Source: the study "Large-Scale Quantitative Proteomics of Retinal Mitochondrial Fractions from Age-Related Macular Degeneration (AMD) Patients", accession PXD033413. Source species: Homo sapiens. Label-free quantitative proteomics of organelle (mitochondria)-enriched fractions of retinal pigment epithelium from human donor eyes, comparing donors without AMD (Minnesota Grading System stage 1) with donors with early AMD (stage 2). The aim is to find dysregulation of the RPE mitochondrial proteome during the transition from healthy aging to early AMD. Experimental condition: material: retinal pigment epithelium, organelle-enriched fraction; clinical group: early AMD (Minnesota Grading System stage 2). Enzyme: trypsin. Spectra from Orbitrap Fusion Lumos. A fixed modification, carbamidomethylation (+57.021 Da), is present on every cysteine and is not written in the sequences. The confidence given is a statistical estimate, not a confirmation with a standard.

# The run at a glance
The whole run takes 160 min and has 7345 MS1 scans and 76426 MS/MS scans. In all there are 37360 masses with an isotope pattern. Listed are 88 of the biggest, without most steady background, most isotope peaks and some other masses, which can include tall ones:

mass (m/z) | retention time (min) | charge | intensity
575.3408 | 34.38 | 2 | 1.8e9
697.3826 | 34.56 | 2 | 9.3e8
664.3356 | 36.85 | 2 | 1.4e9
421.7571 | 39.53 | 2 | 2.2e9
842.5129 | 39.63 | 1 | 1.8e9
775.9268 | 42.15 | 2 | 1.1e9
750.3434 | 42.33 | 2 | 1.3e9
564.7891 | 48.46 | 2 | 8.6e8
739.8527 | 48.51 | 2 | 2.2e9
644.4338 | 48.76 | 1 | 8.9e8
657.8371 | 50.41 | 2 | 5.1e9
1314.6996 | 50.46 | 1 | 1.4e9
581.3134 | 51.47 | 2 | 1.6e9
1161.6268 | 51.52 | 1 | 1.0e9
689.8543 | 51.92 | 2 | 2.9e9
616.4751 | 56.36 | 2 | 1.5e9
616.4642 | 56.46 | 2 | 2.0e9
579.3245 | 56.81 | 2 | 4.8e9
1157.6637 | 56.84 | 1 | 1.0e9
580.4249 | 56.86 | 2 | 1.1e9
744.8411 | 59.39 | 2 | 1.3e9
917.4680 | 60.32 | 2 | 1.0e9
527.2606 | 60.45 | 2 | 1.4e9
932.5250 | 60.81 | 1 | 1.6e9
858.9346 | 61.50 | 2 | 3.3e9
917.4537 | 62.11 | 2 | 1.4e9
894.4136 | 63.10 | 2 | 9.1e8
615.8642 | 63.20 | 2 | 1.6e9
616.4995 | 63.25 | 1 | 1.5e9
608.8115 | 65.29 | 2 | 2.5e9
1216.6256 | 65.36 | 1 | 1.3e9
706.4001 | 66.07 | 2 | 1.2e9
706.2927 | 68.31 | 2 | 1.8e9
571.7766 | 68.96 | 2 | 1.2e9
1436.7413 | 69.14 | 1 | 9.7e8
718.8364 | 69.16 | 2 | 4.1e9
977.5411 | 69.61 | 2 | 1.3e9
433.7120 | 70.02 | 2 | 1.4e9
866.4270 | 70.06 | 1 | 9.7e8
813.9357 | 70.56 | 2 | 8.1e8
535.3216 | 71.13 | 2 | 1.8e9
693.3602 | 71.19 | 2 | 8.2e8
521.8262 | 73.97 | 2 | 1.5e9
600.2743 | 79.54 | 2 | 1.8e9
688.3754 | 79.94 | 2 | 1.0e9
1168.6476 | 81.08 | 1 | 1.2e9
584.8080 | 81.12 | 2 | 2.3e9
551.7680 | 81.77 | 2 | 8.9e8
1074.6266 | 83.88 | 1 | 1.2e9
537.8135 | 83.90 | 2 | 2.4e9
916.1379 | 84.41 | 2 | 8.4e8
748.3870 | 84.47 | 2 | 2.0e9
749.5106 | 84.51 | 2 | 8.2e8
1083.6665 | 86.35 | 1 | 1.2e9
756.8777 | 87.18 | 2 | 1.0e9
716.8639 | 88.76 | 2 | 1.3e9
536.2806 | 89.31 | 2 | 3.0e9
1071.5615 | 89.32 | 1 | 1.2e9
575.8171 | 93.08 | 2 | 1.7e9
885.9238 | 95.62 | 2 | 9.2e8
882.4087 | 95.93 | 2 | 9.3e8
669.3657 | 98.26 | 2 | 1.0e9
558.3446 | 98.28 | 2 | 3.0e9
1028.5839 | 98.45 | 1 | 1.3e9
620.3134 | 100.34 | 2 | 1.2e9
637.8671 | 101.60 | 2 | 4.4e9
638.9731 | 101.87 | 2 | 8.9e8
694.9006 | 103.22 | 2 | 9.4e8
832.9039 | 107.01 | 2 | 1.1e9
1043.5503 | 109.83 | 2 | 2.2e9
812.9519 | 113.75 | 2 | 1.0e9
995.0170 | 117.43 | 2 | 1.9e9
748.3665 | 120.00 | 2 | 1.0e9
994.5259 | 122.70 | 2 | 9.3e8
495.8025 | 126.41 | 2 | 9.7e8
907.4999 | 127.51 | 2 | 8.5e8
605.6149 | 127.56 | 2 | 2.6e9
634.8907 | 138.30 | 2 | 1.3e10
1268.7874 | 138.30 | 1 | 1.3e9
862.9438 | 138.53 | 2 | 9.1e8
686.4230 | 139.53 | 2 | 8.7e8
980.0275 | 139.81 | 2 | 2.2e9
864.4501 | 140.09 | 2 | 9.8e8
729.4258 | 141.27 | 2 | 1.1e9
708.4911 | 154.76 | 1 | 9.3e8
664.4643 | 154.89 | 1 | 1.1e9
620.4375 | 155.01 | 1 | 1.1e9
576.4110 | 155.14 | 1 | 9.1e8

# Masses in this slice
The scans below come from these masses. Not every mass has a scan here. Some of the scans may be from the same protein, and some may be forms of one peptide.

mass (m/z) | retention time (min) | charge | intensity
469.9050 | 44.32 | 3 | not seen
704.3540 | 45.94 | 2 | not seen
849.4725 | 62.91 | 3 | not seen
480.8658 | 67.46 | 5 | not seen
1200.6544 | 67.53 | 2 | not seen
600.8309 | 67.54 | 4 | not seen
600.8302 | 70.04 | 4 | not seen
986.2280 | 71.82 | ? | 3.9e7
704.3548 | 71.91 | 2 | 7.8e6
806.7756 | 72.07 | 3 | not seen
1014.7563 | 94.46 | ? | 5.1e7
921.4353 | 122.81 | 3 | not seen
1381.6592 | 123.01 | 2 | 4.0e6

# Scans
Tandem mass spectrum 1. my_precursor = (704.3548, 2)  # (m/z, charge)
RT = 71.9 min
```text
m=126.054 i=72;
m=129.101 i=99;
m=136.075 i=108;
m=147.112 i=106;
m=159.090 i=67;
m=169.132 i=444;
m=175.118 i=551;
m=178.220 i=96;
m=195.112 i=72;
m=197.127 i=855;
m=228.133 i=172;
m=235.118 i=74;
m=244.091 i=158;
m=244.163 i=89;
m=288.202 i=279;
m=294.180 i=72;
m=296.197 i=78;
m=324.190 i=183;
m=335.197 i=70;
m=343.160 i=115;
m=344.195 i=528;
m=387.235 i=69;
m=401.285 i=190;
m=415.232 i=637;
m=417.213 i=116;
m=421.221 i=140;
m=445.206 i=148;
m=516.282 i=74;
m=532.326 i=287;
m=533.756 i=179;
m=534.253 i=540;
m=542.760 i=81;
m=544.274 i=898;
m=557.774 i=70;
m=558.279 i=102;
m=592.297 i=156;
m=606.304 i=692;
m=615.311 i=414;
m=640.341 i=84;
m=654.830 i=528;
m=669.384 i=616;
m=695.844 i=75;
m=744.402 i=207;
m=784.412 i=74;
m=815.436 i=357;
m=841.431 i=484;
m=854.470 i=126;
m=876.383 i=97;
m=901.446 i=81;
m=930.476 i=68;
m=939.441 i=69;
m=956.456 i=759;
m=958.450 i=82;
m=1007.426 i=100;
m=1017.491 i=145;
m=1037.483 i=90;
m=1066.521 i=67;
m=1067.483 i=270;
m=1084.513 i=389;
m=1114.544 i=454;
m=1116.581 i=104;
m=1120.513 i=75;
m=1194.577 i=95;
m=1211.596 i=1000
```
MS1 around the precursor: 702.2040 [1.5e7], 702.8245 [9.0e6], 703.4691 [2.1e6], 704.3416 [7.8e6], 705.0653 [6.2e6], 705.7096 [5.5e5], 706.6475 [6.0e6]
Ion assignments: 175.118 is y1 +R; 288.202 is y2 +I; 401.285 is y3 +I; 532.326 is y4 +M; 669.384 is y5 +H; 784.412 is y6 +D; 841.431 is y7 +G; 421.221 is y7++; 956.456 is y8 +D; 1084.513 is y9 +Q; 542.760 is y9++; 592.297 is y10++ +V; 324.190 is b3 +(-18.01)-EIV; 876.383 is b8; 1007.426 is b9 +M; 1120.513 is b10 +I; 939.441 is y8-NH3; 1066.521 is y9-H2O; 1067.483 is y9-NH3; 533.756 is y9-H2O++; 534.253 is y9-NH3++; 197.127 is a2; 296.197 is a3; 695.844 is parent-NH3++; 228.133 is int. VQ; 244.091 is int. QD; 343.160 is int. VQD
Candidate: (-18.01)-EIVQDGDHMIIR
P(correct): 75%
From: Retinol-binding protein 1 (RBP1, P09455), if the peptide is right

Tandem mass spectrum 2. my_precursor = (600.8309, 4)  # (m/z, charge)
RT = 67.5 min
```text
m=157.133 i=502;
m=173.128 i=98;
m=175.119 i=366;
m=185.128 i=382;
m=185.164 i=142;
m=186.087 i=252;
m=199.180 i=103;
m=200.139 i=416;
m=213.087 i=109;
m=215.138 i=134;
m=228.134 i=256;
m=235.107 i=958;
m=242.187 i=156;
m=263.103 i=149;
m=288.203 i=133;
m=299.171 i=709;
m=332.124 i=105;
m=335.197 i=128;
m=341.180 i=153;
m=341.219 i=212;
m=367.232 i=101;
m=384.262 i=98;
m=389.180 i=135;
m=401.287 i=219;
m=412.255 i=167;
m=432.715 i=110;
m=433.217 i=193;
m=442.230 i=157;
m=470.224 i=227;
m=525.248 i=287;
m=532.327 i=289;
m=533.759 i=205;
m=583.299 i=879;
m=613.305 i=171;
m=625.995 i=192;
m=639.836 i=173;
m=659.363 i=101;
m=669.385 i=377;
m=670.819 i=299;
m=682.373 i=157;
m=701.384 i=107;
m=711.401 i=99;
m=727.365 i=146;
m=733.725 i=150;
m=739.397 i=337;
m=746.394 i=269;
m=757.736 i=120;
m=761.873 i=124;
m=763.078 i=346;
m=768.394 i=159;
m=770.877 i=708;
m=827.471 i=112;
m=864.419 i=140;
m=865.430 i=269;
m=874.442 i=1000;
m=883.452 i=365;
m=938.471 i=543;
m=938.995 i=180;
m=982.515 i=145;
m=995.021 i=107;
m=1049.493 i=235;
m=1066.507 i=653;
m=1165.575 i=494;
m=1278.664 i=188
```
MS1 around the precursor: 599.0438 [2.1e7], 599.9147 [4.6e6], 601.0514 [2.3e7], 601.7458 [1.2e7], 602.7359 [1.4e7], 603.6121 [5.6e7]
Ion assignments: 175.119 is y1 +R; 288.203 is y2 +I; 401.287 is y3 +I; 532.327 is y4 +M; 669.385 is y5 +H; 335.197 is y5++; 1066.507 is y9; 533.759 is y9++; 1165.575 is y10 +V; 1278.664 is y11 +I; 639.836 is y11++; 874.442 is y15++; 625.995 is y16+++ +K; 701.384 is y18+++ +LL; 739.397 is y19+++ +N; 763.078 is y20+++ +A; 185.128 is b2 +IA; 299.171 is b3 +N; 412.255 is b4 +L; 384.262 is y3-NH3; 525.248 is y9-NH3++; 865.430 is y15-H2O++; 367.232 is b7-NH3++; 157.133 is a2; 186.087 is int. AN; 200.139 is int. NL-CO; 213.087 is int. PD; 228.134 is int. NL; 242.187 is int. LK; 341.180 is int. KPD; 341.219 is int. NLL; 470.224 is int. PDKE; 682.373 is int. PDKEIV
Candidate: IANLLKPDKEIVQD(-18.01)GDHMIIR
P(correct): 45%
Close rivals: IANLLKPDKEIVQDGD(-18.01)HMIIR - 40%
From: Retinol-binding protein 1 (RBP1, P09455)

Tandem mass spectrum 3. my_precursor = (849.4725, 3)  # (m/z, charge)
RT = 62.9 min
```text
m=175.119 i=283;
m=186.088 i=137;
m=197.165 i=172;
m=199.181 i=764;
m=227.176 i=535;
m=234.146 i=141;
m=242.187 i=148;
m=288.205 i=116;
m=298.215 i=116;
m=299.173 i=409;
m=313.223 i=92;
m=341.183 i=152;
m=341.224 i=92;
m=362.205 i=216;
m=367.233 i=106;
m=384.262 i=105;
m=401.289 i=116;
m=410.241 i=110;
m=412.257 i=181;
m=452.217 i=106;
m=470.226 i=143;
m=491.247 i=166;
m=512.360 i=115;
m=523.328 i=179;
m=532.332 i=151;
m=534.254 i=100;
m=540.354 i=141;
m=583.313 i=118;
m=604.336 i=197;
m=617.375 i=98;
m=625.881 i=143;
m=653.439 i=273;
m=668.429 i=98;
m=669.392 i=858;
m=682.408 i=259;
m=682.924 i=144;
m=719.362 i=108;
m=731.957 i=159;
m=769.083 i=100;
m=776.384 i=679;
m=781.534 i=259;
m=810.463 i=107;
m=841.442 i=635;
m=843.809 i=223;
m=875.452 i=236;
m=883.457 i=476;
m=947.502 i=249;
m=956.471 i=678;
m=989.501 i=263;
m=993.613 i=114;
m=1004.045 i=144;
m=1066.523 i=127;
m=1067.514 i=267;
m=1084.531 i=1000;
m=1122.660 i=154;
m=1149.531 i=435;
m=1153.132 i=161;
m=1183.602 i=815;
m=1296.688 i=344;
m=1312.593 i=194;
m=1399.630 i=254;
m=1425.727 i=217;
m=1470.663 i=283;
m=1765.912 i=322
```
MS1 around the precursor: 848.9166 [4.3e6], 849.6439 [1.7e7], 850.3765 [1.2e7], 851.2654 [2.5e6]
Ion assignments: 175.119 is y1 +R; 288.205 is y2 +I; 401.289 is y3 +I; 532.332 is y4 +M; 669.392 is y5 +H; 841.442 is y7 +GD; 956.471 is y8 +D; 1084.531 is y9 +Q; 1183.602 is y10 +V; 1296.688 is y11 +I; 1425.727 is y12 +E; 1765.912 is y15 +PDK; 883.457 is y15++; 947.502 is y16++ +K; 1004.045 is y17++ +L; 1153.132 is y20++ +ANL; 769.083 is y20+++; 242.187 is b2 +KI; 313.223 is b3 +A; 540.354 is b5 +NL; 653.439 is b6 +L; 781.534 is b7 +K; 993.613 is b9 +PD; 625.881 is b11++ +KE; 731.957 is b13++ +IV; 384.262 is y3-NH3; 470.226 is y8-NH3++; 1066.523 is y9-H2O; 534.254 is y9-NH3++; 410.241 is b4-NH3; 523.328 is b5-NH3; 617.375 is b11-NH3++; 512.360 is a5; 843.809 is parent-NH3+++; 186.088 is int. AN; 299.173 is int. IAN; 341.183 is int. KPD; 412.257 is int. IANL; 583.313 is int. PDKEI
Candidate: KIANLLKPDKEIVQDGDHMIIR
P(correct): 99%
From: Retinol-binding protein 1 (RBP1, P09455)
Likely also present: LIASYCNVGDIEGASK (2+), giving 227.176 is b2; 234.146 is y2; 298.215 is b3; 362.205 is y4; 491.247 is y5; 604.336 is y6; 719.362 is y7; 776.384 is y8; 875.452 is y9; 989.501 is y10; 1149.531 is y11; 1312.593 is y12; 1399.630 is y13; 1470.663 is y14

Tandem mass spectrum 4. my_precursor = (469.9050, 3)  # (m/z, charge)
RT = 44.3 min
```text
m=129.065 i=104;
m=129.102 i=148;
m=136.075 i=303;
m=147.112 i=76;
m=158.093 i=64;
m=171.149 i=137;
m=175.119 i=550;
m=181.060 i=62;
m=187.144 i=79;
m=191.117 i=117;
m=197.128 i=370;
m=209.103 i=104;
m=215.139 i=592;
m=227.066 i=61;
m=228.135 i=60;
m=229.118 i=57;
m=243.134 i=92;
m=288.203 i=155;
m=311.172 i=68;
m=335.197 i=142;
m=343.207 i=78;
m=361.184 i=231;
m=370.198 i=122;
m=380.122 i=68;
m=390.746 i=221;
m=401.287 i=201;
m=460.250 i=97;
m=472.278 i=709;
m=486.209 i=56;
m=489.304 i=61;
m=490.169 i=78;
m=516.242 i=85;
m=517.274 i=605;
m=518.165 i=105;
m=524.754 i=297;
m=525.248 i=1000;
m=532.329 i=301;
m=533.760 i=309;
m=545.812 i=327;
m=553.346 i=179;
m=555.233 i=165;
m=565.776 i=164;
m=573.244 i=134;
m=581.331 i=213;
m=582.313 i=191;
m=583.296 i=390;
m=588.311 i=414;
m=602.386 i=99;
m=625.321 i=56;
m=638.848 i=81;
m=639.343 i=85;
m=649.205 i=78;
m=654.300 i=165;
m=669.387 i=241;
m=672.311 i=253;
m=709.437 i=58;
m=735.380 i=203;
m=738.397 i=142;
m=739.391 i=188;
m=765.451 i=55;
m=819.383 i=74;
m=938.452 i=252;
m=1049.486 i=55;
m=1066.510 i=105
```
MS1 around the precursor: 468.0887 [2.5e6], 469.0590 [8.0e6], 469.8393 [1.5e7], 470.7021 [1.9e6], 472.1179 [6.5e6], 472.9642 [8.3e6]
Ion assignments: 175.119 is y1 +R; 288.203 is y2 +I; 401.287 is y3 +I; 532.329 is y4 +M; 669.387 is y5 +H; 335.197 is y5++; 938.452 is y8 +D(-18.01)GD; 1066.510 is y9 +Q; 533.760 is y9++; 583.296 is y10++ +V; 243.134 is b2 +EI; 158.093 is y1-NH3; 1049.486 is y9-NH3; 524.754 is y9-H2O++; 525.248 is y9-NH3++; 215.139 is a2
Candidate: EIVQD(-18.01)GDHMIIR
P(correct): 45%
Close rivals: EIVQDGD(-18.01)HMIIR - 40%
From: Retinol-binding protein 1 (RBP1, P09455)

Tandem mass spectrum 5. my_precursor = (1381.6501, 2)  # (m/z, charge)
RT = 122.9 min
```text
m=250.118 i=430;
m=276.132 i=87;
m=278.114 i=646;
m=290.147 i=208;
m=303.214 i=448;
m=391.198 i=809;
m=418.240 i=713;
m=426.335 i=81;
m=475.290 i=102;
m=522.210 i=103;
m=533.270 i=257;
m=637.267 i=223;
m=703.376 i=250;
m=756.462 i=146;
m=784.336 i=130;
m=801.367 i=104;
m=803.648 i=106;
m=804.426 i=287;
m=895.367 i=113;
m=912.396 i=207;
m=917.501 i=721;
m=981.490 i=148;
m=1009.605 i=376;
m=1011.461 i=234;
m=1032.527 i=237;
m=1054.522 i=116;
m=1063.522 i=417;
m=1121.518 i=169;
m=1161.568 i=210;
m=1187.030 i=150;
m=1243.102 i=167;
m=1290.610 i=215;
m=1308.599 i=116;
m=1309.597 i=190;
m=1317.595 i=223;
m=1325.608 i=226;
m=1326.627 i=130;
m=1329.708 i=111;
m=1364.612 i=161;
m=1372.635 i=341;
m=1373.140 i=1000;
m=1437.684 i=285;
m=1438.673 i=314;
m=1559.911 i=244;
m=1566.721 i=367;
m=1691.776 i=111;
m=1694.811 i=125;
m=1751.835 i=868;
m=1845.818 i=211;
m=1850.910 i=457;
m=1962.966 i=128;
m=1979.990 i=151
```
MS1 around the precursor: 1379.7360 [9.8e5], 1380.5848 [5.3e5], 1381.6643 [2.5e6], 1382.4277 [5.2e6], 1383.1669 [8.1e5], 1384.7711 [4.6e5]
Ion assignments: 303.214 is y2 +RK; 418.240 is y3 +D; 533.270 is y4 +D; 703.376 is y6 +GI; 804.426 is y7 +T; 917.501 is y8 +L; 1032.527 is y9 +D; 1161.568 is y10 +E; 1290.610 is y11 +E; 1437.684 is y12 +F; 1566.721 is y13 +E; 1694.811 is y14 +K; 1751.835 is y15 +G; 1850.910 is y16 +V; 1063.522 is y18++ +FQ; 1243.102 is y21++ +IMD; 278.114 is b2 +NY; 391.198 is b3 +I; 637.267 is b5 +MD; 784.336 is b6 +F; 912.396 is b7 +Q; 1011.461 is b8 +V; 1325.608 is b11 +GKE; 801.367 is b13++ +FE; 1845.818 is b15 +ED; 1308.599 is b22++; 981.490 is y17-NH3++; 1054.522 is y18-H2O++; 895.367 is b7-NH3; 250.118 is a2; 1372.635 is parent-H2O++; 1373.140 is parent-NH3++; 276.132 is int. FQ
Candidate: NYIMDFQVGKEFEEDLTGIDDRK
P(correct): 99%
From: Retinol-binding protein 1 (RBP1, P09455)

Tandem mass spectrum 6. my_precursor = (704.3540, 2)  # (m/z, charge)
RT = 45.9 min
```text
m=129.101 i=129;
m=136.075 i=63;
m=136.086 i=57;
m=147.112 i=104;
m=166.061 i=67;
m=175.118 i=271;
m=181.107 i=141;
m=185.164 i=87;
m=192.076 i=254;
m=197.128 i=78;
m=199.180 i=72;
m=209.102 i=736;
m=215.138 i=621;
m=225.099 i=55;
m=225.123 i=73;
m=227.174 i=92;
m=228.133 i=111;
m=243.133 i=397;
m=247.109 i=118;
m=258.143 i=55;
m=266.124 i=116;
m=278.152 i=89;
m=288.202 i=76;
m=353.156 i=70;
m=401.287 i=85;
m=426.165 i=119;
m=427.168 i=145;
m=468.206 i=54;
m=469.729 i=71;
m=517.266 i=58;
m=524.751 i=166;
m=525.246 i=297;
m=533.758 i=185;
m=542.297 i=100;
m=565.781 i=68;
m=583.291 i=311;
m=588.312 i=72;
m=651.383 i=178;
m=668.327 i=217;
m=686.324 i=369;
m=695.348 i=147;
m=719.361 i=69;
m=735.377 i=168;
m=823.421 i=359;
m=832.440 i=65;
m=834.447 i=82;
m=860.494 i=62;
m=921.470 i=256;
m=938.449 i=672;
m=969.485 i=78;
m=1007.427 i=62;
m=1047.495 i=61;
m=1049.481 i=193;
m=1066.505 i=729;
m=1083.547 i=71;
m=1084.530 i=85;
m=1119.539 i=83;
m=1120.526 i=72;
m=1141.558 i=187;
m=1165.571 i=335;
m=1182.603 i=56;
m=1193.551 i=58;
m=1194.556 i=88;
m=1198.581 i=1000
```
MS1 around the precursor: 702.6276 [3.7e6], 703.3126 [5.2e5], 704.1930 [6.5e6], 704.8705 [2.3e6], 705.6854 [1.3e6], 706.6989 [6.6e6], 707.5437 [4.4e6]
Ion assignments: 175.118 is y1 +R; 288.202 is y2 +I; 401.287 is y3 +I; 823.421 is y7; 938.449 is y8 +D; 469.729 is y8++; 1066.505 is y9 +Q; 533.758 is y9++; 1165.571 is y10 +V; 583.291 is y10++; 243.133 is b2 +EI; 1007.427 is b9; 1049.481 is y9-NH3; 524.751 is y9-H2O++; 525.246 is y9-NH3++; 225.123 is b2-H2O; 215.138 is a2; 695.348 is parent-H2O++; 199.180 is int. II-CO; 227.174 is int. II; 228.133 is int. VQ
Candidate: EIVQDGD(-18.01)HMIIR
P(correct): 35%
From: Retinol-binding protein 1 (RBP1, P09455), if the peptide is right

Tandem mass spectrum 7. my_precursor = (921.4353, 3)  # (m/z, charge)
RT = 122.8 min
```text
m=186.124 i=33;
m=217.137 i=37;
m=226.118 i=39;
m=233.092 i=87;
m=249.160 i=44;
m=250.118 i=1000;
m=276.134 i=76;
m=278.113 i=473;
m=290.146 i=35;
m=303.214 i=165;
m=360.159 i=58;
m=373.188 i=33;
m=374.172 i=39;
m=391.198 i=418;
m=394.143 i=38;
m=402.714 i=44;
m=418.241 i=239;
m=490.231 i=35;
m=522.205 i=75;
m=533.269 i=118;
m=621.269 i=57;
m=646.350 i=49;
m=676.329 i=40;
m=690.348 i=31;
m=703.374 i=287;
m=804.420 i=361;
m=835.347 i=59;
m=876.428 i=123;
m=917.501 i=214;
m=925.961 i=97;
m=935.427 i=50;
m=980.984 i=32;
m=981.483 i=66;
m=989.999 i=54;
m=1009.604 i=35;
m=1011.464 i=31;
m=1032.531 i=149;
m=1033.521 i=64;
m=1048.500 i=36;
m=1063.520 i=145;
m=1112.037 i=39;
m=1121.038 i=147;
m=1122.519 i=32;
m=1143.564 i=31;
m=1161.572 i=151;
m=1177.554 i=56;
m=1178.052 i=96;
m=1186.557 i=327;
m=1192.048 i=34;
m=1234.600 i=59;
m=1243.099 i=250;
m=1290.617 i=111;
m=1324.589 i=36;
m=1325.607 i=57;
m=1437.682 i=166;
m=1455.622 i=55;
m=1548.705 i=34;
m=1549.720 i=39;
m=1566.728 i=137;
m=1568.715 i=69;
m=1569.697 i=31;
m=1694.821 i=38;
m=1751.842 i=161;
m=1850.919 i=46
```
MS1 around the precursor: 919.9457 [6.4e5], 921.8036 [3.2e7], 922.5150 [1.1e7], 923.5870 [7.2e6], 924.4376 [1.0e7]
The same neutral mass as scan 5, at another charge and at about the same time. Recurring here: scan 5's y11, y12, y13, y14, y15, y16, y18++ and y21++.
Ion assignments: 303.214 is y2 +RK; 418.241 is y3 +D; 533.269 is y4 +D; 646.350 is y5 +I; 703.374 is y6 +G; 804.420 is y7 +T; 402.714 is y7++; 917.501 is y8 +L; 1032.531 is y9 +D; 1161.572 is y10 +E; 1290.617 is y11 +E; 1437.682 is y12 +F; 1566.728 is y13 +E; 1694.821 is y14 +K; 1751.842 is y15 +G; 876.428 is y15++; 1850.919 is y16 +V; 925.961 is y16++; 989.999 is y17++ +Q; 1063.520 is y18++ +F; 1121.038 is y19++ +D; 1186.557 is y20++ +M; 1243.099 is y21++ +I; 278.113 is b2 +NY; 391.198 is b3 +I; 1011.464 is b8; 1143.564 is y10-H2O; 1548.705 is y13-H2O; 980.984 is y17-H2O++; 981.483 is y17-NH3++; 1112.037 is y19-H2O++; 1177.554 is y20-H2O++; 1178.052 is y20-NH3++; 373.188 is b3-H2O; 374.172 is b3-NH3; 250.118 is a2; 186.124 is int. GK; 276.134 is int. FQ; 360.159 is int. IMD; 394.143 is int. MDF; 490.231 is int. DFQV; 522.205 is int. MDFQ; 1549.720 is y13-H2O 13C
Candidate: NYIMDFQVGKEFEEDLTGIDDRK
P(correct): 99%
From: Retinol-binding protein 1 (RBP1, P09455)

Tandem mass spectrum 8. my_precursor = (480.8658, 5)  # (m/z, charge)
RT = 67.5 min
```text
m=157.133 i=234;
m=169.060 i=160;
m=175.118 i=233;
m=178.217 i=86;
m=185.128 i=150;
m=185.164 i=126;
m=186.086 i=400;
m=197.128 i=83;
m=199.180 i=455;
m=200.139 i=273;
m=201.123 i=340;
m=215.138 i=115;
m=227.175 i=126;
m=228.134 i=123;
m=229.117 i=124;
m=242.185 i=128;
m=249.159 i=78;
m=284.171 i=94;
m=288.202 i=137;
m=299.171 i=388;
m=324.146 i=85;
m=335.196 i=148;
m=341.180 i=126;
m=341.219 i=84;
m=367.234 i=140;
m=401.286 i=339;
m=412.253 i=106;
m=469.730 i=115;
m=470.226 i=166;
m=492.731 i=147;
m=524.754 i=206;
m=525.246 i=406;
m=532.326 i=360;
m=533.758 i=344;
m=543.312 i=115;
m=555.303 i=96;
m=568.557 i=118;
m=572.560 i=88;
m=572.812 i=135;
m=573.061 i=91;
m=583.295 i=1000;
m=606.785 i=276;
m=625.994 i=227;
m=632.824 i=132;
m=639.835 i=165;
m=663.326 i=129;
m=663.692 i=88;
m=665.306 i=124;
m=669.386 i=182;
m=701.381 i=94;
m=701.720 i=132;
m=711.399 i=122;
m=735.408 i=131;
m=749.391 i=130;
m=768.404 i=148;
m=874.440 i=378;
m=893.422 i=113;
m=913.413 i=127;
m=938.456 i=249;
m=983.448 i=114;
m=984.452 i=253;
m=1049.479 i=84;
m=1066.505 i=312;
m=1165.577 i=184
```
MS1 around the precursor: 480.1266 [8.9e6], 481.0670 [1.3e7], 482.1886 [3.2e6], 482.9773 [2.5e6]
Ion assignments: 175.118 is y1 +R; 288.202 is y2 +I; 401.286 is y3 +I; 532.326 is y4 +M; 669.386 is y5 +H; 335.196 is y5++; 938.456 is y8 +D(-18.01)GD; 469.730 is y8++; 1066.505 is y9 +Q; 533.758 is y9++; 1165.577 is y10 +V; 583.295 is y10++; 639.835 is y11++ +I; 768.404 is y13++ +KE; 874.440 is y15++ +PD; 625.994 is y16+++ +K; 663.692 is y17+++ +L; 701.381 is y18+++ +L; 185.128 is b2 +IA; 299.171 is b3 +N; 412.253 is b4 +L; 1049.479 is y9-NH3; 524.754 is y9-H2O++; 525.246 is y9-NH3++; 367.234 is b7-NH3++; 157.133 is a2; 186.086 is int. AN; 199.180 is int. LL-CO; 200.139 is int. NL-CO; 227.175 is int. LL; 228.134 is int. NL; 242.185 is int. LK; 341.180 is int. KPD; 341.219 is int. NLL; 470.226 is int. PDKE; 701.720 is y18+++ 13C
Candidate: IANLLKPDKEIVQD(-18.01)GDHMIIR
P(correct): 50%
Close rivals: IANLLKPDKEIVQDGD(-18.01)HMIIR - 40%
From: Retinol-binding protein 1 (RBP1, P09455)

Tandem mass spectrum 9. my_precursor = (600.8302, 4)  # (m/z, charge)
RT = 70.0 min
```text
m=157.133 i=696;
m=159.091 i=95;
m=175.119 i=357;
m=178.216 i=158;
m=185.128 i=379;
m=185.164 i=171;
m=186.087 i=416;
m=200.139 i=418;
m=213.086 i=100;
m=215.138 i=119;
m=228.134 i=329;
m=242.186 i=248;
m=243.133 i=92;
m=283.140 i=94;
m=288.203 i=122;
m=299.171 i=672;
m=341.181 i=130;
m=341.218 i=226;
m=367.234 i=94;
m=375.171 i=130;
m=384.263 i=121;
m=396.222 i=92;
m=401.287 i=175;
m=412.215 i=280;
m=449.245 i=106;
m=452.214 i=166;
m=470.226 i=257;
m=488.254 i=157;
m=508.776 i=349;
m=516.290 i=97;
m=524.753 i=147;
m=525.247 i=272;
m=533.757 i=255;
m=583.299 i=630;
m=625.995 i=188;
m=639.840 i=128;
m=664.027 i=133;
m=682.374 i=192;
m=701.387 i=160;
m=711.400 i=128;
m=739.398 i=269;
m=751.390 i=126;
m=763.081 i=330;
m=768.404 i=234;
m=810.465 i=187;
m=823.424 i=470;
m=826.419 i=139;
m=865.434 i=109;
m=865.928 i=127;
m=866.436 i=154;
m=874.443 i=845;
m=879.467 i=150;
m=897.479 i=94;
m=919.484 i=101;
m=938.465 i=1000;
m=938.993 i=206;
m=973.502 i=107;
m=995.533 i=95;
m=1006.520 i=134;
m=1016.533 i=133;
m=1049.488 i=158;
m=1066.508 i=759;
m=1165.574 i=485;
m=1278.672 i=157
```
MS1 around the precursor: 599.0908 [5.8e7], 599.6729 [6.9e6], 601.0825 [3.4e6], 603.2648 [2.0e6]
Against scan 3, the neutral mass is about 146.10 Da lighter. Shared peaks include that scan's y1, y2 and y3. Shifted by that mass, divided by the ion's charge: that scan's y16++ to 874.443 (y15++ here).
Ion assignments: 175.119 is y1 +R; 288.203 is y2 +I; 401.287 is y3 +I; 823.424 is y7; 412.215 is y7++; 1066.508 is y9 +QD; 533.757 is y9++; 1165.574 is y10 +V; 583.299 is y10++; 1278.672 is y11 +I; 639.840 is y11++; 768.404 is y13++ +KE; 874.443 is y15++ +PD; 625.995 is y16+++ +K; 701.387 is y18+++ +LL; 739.398 is y19+++ +N; 763.081 is y20+++ +A; 185.128 is b2 +IA; 299.171 is b3 +N; 384.263 is y3-NH3; 1049.488 is y9-NH3; 524.753 is y9-H2O++; 525.247 is y9-NH3++; 865.434 is y15-H2O++; 865.928 is y15-NH3++; 367.234 is b7-NH3++; 157.133 is a2; 186.087 is int. AN; 200.139 is int. NL-CO; 213.086 is int. PD; 215.138 is int. EI-CO; 228.134 is int. NL; 242.186 is int. LK; 243.133 is int. EI; 341.181 is int. KPD; 341.218 is int. NLL; 470.226 is int. PDKE; 682.374 is int. PDKEIV; 866.436 is y15-NH3++ 13C
Candidate: IANLLKPDKEIVQDGD(-18.01)HMIIR
P(correct): 85%
From: Retinol-binding protein 1 (RBP1, P09455)

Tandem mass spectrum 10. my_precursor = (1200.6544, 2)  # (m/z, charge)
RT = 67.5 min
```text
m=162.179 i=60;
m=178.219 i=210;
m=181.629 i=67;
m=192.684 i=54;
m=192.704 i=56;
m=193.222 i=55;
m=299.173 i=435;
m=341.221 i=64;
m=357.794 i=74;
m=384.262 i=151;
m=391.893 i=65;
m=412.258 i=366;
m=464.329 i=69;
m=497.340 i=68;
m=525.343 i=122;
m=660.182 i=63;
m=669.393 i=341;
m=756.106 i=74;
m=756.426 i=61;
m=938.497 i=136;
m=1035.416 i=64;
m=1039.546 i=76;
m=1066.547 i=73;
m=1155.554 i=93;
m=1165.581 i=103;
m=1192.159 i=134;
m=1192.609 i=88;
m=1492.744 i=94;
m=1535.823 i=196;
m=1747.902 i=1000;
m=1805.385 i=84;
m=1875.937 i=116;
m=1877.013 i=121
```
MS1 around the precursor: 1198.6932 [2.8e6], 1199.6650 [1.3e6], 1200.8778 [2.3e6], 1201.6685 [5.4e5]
Ion assignments: 669.393 is y5; 1165.581 is y10; 1535.823 is y13 +KEI; 1747.902 is y15 +PD; 938.497 is y16++ +K; 299.173 is b3 +IAN; 412.258 is b4 +L; 525.343 is b5 +L; 384.262 is y3-NH3; 1192.159 is parent-NH3++; 341.221 is int. NLL
Candidate: IANLLKPDKEIVQD(-18.01)GDHMIIR
P(correct): 20%
Close rivals: IANLLKPDKEIVQDGD(-18.01)HMIIR - 20%
From: Retinol-binding protein 1 (RBP1, P09455), if the peptide is right

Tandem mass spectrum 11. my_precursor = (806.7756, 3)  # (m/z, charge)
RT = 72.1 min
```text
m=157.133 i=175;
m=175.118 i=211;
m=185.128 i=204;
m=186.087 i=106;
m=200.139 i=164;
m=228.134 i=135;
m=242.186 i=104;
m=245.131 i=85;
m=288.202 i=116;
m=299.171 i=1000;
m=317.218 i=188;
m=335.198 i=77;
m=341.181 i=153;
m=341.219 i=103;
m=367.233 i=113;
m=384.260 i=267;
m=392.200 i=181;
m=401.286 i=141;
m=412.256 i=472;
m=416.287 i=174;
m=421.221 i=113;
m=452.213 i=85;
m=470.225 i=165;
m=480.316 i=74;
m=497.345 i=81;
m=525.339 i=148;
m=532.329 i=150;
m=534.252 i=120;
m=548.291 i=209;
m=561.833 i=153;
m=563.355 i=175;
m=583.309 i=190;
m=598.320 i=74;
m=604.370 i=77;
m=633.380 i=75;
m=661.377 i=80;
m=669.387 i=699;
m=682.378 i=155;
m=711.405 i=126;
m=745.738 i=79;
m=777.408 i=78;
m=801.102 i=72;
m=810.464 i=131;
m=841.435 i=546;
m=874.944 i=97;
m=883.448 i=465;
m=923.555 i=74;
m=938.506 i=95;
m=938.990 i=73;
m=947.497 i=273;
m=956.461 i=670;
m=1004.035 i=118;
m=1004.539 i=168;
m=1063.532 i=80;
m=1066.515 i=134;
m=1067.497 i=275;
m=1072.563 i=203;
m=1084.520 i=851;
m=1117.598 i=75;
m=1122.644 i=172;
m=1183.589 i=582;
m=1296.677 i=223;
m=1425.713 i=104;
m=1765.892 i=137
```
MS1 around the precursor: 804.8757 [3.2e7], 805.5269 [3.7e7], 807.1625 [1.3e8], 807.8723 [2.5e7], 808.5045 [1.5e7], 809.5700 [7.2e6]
Against scan 9, the neutral mass is about 18.01 Da heavier. Recurring here: scan 9's b2, b3, y1, y2 and y3. Shifted by that mass, divided by the ion's charge: that scan's y7 to 841.435, y7++ to 421.221, y9 to 1084.520, y10 to 1183.589, y11 to 1296.677.
Ion assignments: 175.118 is y1 +R; 288.202 is y2 +I; 401.286 is y3 +I; 532.329 is y4 +M; 669.387 is y5 +H; 335.198 is y5++; 841.435 is y7 +GD; 421.221 is y7++; 956.461 is y8 +D; 1084.520 is y9 +Q; 1183.589 is y10 +V; 1296.677 is y11 +I; 1425.713 is y12 +E; 777.408 is y13++ +K; 1765.892 is y15 +PD; 883.448 is y15++; 947.497 is y16++ +K; 1004.035 is y17++ +L; 1117.598 is y19++ +NL; 185.128 is b2 +IA; 299.171 is b3 +N; 412.256 is b4 +L; 525.339 is b5 +L; 1122.644 is b10; 561.833 is b10++; 384.260 is y3-NH3; 470.225 is y8-NH3++; 1066.515 is y9-H2O; 1067.497 is y9-NH3; 534.252 is y9-NH3++; 938.990 is y16-NH3++; 367.233 is b7-NH3++; 157.133 is a2; 497.345 is a5; 801.102 is parent-NH3+++; 186.087 is int. AN; 200.139 is int. NL-CO; 228.134 is int. NL; 242.186 is int. LK; 245.131 is int. MI; 341.181 is int. KPD; 341.219 is int. NLL; 583.309 is int. PDKEI; 682.378 is int. PDKEIV; 1004.539 is y17++ 13C
Candidate: IANLLKPDKEIVQDGDHMIIR
P(correct): 99%
From: Retinol-binding protein 1 (RBP1, P09455)

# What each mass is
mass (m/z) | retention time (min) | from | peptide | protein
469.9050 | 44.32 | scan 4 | EIVQD(-18.01)GDHMIIR (site uncertain) | RBP1
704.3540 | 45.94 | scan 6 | EIVQDGD(-18.01)HMIIR (only a guess) | RBP1, if the peptide is right
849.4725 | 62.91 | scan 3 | KIANLLKPDKEIVQDGDHMIIR | RBP1
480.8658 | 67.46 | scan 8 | IANLLKPDKEIVQD(-18.01)GDHMIIR (site uncertain) | RBP1
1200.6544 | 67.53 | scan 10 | IANLLKPDKEIVQD(-18.01)GDHMIIR (only a guess) | RBP1, if the peptide is right
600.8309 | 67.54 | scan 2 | IANLLKPDKEIVQD(-18.01)GDHMIIR (site uncertain) | RBP1
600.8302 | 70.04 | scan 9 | IANLLKPDKEIVQDGD(-18.01)HMIIR | RBP1
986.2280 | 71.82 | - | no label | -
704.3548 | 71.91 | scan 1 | (-18.01)-EIVQDGDHMIIR (uncertain) | RBP1, if the peptide is right
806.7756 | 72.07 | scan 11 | IANLLKPDKEIVQDGDHMIIR | RBP1
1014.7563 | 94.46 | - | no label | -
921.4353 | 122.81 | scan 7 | NYIMDFQVGKEFEEDLTGIDDRK | RBP1
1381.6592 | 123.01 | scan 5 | NYIMDFQVGKEFEEDLTGIDDRK | RBP1

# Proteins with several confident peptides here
- Scans 2, 3, 4, 5, 7, 8, 9 and 11: 4 peptides of Retinol-binding protein 1 (RBP1, P09455). These scans cover residues 32-53 and 60-82 of its 135 residues. Scans 1, 6 and 10 may belong here too.